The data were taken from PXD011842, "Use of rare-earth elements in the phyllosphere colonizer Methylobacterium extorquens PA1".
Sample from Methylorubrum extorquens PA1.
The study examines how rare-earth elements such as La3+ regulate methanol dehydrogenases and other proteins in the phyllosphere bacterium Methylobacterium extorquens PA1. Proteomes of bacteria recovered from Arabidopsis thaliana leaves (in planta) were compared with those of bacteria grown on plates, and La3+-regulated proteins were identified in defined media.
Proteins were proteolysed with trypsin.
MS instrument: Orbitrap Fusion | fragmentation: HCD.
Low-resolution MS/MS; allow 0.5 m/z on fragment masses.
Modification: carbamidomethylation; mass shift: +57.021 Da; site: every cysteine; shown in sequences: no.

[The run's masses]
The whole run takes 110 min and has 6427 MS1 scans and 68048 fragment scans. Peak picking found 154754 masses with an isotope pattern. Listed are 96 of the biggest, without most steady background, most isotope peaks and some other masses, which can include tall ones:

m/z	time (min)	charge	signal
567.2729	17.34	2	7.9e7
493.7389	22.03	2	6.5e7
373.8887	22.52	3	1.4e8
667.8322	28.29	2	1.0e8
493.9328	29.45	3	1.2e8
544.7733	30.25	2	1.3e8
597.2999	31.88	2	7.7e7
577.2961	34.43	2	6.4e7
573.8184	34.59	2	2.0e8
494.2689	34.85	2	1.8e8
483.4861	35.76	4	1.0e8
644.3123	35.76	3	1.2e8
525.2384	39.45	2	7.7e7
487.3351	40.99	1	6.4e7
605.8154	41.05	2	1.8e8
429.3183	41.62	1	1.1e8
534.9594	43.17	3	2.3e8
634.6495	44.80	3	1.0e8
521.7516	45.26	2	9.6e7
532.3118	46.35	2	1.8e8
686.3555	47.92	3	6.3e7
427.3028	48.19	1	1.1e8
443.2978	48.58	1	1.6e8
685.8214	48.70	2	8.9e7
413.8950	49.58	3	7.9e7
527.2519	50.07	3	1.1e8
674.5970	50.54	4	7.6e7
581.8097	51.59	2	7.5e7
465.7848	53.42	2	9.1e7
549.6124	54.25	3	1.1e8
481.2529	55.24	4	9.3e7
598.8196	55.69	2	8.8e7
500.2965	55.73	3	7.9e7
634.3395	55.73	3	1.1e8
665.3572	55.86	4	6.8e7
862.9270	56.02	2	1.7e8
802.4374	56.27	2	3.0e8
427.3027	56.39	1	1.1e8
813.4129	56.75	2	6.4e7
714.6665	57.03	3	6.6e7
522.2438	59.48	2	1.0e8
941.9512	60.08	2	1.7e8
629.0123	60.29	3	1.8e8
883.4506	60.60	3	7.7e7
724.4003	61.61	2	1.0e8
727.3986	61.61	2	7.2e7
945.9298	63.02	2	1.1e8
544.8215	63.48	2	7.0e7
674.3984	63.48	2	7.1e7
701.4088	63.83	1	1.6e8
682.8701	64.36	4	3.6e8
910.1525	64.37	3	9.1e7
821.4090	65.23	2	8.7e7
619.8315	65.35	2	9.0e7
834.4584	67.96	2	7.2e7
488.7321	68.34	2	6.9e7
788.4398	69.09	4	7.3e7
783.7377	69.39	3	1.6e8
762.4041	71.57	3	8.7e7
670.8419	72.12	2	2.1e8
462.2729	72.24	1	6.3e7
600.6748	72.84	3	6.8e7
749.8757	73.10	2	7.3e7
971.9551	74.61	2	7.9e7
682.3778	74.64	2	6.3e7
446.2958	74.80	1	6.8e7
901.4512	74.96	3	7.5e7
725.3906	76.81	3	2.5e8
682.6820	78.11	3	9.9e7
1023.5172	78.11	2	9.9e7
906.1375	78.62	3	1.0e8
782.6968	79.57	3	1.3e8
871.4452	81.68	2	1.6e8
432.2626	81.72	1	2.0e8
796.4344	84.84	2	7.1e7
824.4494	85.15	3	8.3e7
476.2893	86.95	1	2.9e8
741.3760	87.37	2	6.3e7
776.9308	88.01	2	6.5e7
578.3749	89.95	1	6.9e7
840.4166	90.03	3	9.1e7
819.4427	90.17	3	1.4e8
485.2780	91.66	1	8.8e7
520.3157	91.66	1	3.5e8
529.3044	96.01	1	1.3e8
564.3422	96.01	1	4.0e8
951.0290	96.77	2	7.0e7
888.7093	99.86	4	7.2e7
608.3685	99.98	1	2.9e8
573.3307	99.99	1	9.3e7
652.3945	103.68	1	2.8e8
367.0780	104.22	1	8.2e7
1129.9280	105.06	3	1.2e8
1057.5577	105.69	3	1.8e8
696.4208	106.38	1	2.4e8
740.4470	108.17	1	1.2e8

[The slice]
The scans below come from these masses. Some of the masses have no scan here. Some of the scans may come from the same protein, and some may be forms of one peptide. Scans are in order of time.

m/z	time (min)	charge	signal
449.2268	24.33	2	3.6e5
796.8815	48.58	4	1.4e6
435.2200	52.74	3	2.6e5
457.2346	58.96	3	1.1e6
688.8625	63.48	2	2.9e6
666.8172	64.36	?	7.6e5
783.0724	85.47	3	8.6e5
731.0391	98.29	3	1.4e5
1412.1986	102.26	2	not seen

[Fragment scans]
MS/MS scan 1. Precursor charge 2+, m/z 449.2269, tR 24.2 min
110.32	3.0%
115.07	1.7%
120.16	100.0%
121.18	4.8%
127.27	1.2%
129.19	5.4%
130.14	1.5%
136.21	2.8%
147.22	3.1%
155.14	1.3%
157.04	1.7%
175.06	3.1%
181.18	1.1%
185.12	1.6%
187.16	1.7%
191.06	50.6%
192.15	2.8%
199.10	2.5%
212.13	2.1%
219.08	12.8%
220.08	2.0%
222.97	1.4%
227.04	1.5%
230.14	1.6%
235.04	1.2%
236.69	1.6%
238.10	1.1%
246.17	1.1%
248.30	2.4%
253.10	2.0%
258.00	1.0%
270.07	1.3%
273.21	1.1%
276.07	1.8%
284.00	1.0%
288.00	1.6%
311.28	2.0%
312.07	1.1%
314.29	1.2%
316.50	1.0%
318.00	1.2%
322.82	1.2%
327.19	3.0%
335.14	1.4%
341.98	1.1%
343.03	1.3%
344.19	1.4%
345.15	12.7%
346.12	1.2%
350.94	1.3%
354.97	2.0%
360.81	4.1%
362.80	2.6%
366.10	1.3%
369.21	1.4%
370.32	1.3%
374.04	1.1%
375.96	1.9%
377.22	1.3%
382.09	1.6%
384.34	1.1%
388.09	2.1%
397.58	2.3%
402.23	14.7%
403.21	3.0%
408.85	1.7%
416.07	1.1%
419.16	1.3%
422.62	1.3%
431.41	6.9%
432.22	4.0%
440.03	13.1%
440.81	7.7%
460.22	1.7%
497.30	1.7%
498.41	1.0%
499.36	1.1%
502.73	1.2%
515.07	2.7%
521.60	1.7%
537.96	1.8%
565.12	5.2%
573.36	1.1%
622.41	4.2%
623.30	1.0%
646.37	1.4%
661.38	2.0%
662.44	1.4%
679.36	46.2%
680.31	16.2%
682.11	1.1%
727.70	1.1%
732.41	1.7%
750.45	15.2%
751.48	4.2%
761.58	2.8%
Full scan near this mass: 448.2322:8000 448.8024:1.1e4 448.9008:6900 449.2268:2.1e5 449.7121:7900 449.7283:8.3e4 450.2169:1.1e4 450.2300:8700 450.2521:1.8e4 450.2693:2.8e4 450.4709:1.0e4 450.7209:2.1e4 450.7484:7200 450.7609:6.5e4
Assignment: FAGGYGPTK
P(correct): 0.99
Fragment assignments: y1-H2O 129.19, immonium Y 136.21, y1 147.22, a2 191.06, b2 219.08, y3-H2O 327.19, y3 345.15, y4 402.23, y4 isotope 403.21, p-H2O(2+) 440.03, y7 679.36, y7 isotope 680.31, y8 750.45

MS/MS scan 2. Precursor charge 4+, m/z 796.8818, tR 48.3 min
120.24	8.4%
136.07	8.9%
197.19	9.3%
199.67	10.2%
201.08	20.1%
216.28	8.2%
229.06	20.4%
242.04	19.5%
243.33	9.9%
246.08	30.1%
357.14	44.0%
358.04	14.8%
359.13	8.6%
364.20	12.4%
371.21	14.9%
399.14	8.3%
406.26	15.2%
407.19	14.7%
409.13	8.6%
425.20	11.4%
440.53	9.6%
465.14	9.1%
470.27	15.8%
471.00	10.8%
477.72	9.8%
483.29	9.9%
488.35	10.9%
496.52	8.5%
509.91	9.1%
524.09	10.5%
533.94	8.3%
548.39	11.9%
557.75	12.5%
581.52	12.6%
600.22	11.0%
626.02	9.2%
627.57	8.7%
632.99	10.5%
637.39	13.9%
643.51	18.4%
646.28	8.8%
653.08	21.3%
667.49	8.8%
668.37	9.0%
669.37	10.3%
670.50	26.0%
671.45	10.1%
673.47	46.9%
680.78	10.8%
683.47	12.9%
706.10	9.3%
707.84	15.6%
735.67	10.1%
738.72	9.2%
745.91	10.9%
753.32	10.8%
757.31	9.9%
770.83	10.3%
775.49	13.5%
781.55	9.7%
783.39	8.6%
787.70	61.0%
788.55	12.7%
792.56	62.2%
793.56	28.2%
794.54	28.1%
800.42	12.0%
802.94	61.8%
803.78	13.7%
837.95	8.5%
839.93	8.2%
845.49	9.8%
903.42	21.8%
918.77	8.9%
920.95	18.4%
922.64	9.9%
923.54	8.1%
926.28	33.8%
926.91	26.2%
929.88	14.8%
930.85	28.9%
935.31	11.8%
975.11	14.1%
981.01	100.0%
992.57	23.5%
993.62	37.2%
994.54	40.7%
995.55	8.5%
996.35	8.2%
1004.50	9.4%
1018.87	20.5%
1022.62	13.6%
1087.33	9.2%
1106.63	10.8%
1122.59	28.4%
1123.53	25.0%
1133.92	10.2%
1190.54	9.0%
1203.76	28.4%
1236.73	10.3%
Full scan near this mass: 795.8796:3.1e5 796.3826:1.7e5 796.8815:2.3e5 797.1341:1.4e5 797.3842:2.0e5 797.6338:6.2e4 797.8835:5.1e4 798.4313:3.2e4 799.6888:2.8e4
Assignment: MNYEIQPHNAKPASIWNSGGAHYNEISR
P(correct): 0.65
Alternatives: none of these (confidence 0.35)
Fragment assignments: immonium Y 136.07, b2-NH3 229.06, b2 246.08, b3 409.13, y6 781.55, p-H2O(4+) 792.56, y25(3+) 926.28, y17(2+) 929.88, y11 1190.54, y22(2+) 1203.76

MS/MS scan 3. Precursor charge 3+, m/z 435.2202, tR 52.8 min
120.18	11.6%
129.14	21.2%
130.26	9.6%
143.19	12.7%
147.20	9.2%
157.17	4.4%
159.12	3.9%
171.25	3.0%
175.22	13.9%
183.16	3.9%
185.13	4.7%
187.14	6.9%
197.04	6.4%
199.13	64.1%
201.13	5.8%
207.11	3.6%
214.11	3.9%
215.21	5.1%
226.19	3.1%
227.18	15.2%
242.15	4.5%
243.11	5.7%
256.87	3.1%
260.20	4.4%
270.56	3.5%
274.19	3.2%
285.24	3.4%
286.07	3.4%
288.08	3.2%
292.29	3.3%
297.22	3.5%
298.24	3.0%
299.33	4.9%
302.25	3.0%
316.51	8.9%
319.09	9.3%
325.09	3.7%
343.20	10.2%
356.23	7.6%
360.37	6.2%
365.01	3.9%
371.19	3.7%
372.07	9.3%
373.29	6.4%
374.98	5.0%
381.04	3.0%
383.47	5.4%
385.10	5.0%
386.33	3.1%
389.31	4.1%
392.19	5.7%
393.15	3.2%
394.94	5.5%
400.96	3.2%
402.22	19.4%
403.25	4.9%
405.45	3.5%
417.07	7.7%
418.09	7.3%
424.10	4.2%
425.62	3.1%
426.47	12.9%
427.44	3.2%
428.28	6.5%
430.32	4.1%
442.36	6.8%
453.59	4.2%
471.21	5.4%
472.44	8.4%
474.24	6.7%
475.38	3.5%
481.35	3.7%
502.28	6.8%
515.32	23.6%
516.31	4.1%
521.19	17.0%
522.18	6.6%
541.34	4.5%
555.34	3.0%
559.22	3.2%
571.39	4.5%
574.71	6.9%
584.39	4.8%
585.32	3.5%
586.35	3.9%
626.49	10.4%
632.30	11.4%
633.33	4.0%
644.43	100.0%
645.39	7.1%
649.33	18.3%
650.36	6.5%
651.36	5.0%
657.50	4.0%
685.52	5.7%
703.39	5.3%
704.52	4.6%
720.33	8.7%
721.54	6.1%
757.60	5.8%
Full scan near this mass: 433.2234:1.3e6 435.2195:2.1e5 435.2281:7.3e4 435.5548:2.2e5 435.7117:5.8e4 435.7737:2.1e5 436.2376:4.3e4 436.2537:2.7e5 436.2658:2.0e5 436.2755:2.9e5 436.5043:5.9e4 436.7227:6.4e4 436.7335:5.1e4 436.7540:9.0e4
Assignment: no peptide assigned

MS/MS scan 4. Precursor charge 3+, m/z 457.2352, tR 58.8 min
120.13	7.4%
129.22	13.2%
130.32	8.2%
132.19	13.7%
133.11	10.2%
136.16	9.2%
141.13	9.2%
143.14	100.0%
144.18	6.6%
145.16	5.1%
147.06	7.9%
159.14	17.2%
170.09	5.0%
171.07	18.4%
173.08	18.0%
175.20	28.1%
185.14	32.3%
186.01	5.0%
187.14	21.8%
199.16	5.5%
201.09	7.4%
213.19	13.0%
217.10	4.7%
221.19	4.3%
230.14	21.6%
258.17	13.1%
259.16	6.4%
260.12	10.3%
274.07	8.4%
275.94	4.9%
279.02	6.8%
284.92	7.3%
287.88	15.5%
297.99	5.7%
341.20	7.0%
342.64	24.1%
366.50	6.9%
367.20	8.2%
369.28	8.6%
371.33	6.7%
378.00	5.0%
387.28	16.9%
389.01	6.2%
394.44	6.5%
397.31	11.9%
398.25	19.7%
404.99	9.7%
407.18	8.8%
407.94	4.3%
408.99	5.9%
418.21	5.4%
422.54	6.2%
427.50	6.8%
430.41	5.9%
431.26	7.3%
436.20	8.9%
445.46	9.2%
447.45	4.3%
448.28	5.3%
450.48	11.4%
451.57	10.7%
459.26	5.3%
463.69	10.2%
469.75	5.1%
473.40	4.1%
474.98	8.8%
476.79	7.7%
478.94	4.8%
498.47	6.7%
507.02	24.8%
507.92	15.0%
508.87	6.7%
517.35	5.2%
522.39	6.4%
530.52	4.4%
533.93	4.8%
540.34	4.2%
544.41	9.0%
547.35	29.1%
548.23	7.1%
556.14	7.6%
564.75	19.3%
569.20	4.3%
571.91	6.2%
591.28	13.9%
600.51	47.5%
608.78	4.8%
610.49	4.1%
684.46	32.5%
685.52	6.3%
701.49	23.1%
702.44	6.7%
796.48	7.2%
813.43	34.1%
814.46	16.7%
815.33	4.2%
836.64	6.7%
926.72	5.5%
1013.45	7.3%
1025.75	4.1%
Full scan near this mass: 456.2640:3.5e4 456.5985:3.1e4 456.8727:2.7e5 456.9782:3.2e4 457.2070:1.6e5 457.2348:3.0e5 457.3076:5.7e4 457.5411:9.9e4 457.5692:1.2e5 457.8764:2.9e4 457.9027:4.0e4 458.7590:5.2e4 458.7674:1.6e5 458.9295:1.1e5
Assignment: GIADSIEHCVLR
P(correct): 0.99
Fragment assignments: a2 143.14, b2 171.07, y1 175.20, y3-H2O 369.28, y3 387.28, y6(2+) 407.18, y7(2+) 463.69, y4 547.35, y4 isotope 548.23, y9(2+) 564.75, y10(2+) 600.51, y5 684.46, y5 isotope 685.52, y6 813.43, y6 isotope 814.46, y8 1013.45

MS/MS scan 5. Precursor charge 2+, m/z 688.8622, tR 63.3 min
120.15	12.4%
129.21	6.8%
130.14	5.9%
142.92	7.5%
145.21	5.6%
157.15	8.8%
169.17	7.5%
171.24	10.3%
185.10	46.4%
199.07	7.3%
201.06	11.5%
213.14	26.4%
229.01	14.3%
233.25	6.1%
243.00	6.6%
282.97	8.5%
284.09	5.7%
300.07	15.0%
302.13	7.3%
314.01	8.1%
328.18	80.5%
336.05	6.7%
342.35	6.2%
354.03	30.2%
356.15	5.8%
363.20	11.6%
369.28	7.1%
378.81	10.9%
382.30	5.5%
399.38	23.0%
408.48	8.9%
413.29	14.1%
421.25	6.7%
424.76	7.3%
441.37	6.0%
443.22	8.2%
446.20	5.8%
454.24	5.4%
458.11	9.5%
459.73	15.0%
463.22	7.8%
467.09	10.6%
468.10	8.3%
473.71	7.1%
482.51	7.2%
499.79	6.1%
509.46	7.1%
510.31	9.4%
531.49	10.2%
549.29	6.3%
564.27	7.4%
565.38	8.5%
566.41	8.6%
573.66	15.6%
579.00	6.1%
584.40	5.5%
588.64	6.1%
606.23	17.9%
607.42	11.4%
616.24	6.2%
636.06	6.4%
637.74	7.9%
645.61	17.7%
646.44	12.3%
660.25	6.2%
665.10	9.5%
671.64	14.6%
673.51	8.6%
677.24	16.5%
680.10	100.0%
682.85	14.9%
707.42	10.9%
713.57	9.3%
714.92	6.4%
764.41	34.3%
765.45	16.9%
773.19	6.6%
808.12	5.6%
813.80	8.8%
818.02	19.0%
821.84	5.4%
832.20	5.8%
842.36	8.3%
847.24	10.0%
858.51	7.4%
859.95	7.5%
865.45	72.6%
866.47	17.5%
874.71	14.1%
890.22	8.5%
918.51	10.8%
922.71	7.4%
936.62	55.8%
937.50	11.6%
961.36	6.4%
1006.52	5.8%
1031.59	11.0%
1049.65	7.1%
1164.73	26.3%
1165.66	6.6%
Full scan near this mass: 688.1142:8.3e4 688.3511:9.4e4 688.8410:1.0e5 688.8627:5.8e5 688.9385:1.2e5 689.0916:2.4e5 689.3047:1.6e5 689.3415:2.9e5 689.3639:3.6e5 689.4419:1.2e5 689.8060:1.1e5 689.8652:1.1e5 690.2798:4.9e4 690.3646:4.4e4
Assignment: VLDLATGTGWTSR
P(correct): 0.99
Fragment assignments: y1-H2O 157.15, a2 185.10, b2 213.14, a3 300.07, b3 328.18, y6(2+) 354.03, y3 363.20, a4 413.29, b4 441.37, y4 549.29, y5 606.23, p-H2O(2+) 680.10, y6 707.42, y7 764.41, y7 isotope 765.45, y8 865.45, y8 isotope 866.47, y9-H2O 918.51, y9 936.62, y9 isotope 937.50, y10-H2O 1031.59, y10 1049.65, y11 1164.73, y11 isotope 1165.66

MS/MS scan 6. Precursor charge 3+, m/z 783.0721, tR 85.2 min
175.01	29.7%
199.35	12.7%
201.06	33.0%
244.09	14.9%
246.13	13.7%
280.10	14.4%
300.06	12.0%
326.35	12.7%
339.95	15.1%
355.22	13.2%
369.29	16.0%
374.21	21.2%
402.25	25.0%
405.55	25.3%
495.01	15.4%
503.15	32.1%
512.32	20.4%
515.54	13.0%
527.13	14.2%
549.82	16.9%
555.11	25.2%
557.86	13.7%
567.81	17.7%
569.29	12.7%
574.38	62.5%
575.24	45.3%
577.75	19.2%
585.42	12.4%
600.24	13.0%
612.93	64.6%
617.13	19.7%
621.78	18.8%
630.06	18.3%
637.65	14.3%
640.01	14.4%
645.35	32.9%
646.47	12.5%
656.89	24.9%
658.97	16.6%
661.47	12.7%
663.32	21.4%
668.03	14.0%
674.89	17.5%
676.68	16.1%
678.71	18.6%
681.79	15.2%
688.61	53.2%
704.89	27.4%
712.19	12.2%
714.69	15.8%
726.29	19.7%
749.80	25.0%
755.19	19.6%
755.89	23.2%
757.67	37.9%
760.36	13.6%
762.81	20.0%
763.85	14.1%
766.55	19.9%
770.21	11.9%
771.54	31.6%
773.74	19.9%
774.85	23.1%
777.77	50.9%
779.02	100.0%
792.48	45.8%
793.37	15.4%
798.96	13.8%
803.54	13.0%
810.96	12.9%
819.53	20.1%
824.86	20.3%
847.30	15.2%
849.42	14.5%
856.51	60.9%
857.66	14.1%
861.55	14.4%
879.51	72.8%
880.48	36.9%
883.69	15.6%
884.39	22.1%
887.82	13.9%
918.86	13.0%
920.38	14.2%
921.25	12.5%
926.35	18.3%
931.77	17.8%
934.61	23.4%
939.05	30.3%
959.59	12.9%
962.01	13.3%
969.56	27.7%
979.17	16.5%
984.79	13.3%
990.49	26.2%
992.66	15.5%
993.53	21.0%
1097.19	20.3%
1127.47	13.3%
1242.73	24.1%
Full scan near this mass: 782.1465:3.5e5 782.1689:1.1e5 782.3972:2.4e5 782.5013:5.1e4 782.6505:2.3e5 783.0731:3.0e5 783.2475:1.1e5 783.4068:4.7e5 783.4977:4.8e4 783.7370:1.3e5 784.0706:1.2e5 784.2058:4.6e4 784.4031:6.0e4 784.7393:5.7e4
Assignment: RGAQVTGADISADLLSFAAEQAR
P(correct): 0.99
Fragment assignments: y2 246.13, y3 374.21, y4 503.15, b5 512.32, y5 574.38, a6 585.42, b13-H2O(2+) 612.93, b13(2+) 621.78, y6 645.35, y7 792.48, y7 isotope 793.37, b9 856.51, b9 isotope 857.66, y8 879.51, y8 isotope 880.48, b10 969.56, y9 992.66, b13 1242.73

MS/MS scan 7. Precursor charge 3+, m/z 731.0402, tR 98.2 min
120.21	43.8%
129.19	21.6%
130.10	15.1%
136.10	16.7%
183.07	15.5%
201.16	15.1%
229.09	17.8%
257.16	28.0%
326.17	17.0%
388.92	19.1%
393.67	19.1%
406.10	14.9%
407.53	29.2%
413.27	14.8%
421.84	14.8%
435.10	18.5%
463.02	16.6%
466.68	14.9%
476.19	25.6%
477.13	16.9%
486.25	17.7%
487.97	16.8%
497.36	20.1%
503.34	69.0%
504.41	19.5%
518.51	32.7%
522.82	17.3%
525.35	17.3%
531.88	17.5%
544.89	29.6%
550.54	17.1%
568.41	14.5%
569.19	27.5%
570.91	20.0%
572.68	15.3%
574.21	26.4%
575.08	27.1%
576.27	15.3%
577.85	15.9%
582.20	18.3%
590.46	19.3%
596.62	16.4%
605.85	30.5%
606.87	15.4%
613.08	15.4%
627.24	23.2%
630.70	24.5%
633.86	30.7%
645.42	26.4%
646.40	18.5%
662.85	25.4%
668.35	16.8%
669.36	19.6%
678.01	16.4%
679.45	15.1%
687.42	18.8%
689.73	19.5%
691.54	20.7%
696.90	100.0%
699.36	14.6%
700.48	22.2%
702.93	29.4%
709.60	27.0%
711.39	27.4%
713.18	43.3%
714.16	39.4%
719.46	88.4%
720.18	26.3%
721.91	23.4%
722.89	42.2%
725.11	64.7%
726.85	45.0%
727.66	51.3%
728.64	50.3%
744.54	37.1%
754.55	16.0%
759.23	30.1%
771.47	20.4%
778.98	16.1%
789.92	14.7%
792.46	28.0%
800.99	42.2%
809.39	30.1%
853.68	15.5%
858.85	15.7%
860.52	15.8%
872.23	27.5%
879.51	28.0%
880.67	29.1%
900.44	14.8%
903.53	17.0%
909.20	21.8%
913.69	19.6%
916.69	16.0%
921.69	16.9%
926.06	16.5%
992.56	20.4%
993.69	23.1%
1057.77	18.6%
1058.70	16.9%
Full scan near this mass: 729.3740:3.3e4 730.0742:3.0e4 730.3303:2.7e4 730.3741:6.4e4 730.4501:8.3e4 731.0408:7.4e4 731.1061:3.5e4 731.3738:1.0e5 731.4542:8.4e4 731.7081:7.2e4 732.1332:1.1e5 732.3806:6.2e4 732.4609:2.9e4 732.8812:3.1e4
Against scan 6, this peptide measures about 156.10 Da lighter. The peaks in common include that scan's y4, y5, y6, y7, y8 and y9.
Assignment: GAQVTGADISADLLSFAAEQAR
P(correct): 0.99
Fragment assignments: immonium F 120.21, b2 129.19, b3 257.16, y4 503.34, y4 isotope 504.41, y5 574.21, y6 645.42, b8 or b15(2+) 700.48, p-H2O(3+) 725.11, y7 792.46, b17(2+) 809.39, y8 879.51, b10 900.44, y9 992.56

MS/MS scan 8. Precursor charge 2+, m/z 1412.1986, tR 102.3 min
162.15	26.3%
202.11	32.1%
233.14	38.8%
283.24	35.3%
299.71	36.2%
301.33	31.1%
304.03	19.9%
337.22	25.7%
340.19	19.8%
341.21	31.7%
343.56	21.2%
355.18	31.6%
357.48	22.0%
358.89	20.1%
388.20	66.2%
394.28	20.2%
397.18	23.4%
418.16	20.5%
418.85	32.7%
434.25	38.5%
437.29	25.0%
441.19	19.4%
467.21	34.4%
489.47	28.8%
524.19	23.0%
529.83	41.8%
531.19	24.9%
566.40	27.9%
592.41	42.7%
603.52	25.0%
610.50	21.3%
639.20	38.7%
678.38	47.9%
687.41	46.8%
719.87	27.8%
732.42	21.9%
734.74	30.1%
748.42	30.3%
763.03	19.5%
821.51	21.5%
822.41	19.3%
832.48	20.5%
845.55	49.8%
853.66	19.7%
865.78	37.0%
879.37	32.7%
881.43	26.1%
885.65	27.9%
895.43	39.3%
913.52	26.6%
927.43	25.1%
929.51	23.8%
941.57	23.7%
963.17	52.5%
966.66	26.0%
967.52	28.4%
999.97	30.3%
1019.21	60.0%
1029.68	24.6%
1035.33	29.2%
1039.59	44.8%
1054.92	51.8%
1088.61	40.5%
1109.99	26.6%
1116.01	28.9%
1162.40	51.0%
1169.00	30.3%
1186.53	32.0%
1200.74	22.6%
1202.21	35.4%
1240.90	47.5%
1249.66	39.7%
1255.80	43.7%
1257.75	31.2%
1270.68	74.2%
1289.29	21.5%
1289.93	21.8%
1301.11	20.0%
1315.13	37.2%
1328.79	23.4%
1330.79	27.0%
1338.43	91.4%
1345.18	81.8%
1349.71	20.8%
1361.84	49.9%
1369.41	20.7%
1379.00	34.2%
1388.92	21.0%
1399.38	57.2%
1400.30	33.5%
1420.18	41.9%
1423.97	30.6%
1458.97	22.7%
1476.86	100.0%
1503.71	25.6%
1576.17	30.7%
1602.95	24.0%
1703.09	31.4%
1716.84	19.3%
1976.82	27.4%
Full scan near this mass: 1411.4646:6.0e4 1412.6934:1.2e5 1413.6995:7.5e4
Assignment: ELGGAGGPGANPEQLFAAGYSACFIGALK
P(correct): 0.90
Fragment assignments: y4 388.20, b6-H2O 467.21, b7-H2O 524.19, b8 639.20, b9-H2O 678.38, y8 879.37, b11 881.43, y9 966.66, y11 1186.53, y12 1257.75, y13 1328.79, y16 1716.84

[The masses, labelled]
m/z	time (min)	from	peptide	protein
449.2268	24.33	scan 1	FAGGYGPTK	Class I SAM-dependent methyltransferase (A0A2N9AUF8)
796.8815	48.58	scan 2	MNYEIQPHNAKPASIWNSGGAHYNEISR (uncertain)	Class I SAM-dependent methyltransferase (A0A2N9AUF8), if the peptide is right
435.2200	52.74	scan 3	unknown	-
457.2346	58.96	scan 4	GIADSIEHCVLR	Class I SAM-dependent methyltransferase (A0A2N9AUF8)
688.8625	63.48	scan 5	VLDLATGTGWTSR	Class I SAM-dependent methyltransferase (A0A2N9AUF8)
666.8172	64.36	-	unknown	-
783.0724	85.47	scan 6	RGAQVTGADISADLLSFAAEQAR	Class I SAM-dependent methyltransferase (A0A2N9AUF8)
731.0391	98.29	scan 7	GAQVTGADISADLLSFAAEQAR	Class I SAM-dependent methyltransferase (A0A2N9AUF8)
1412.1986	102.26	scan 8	ELGGAGGPGANPEQLFAAGYSACFIGALK	Organic hydroperoxide resistance protein (A0AAX3W8M6)

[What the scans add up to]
- Scans 1, 4, 5, 6 and 7: 5 peptides of Class I SAM-dependent methyltransferase (KEC54_09560, A0A2N9AUF8, Methylorubrum extorquens). These scans cover residues 29-40, 49-61, 66-88 and 216-224 of its 269 residues. Scan 2 may belong here too.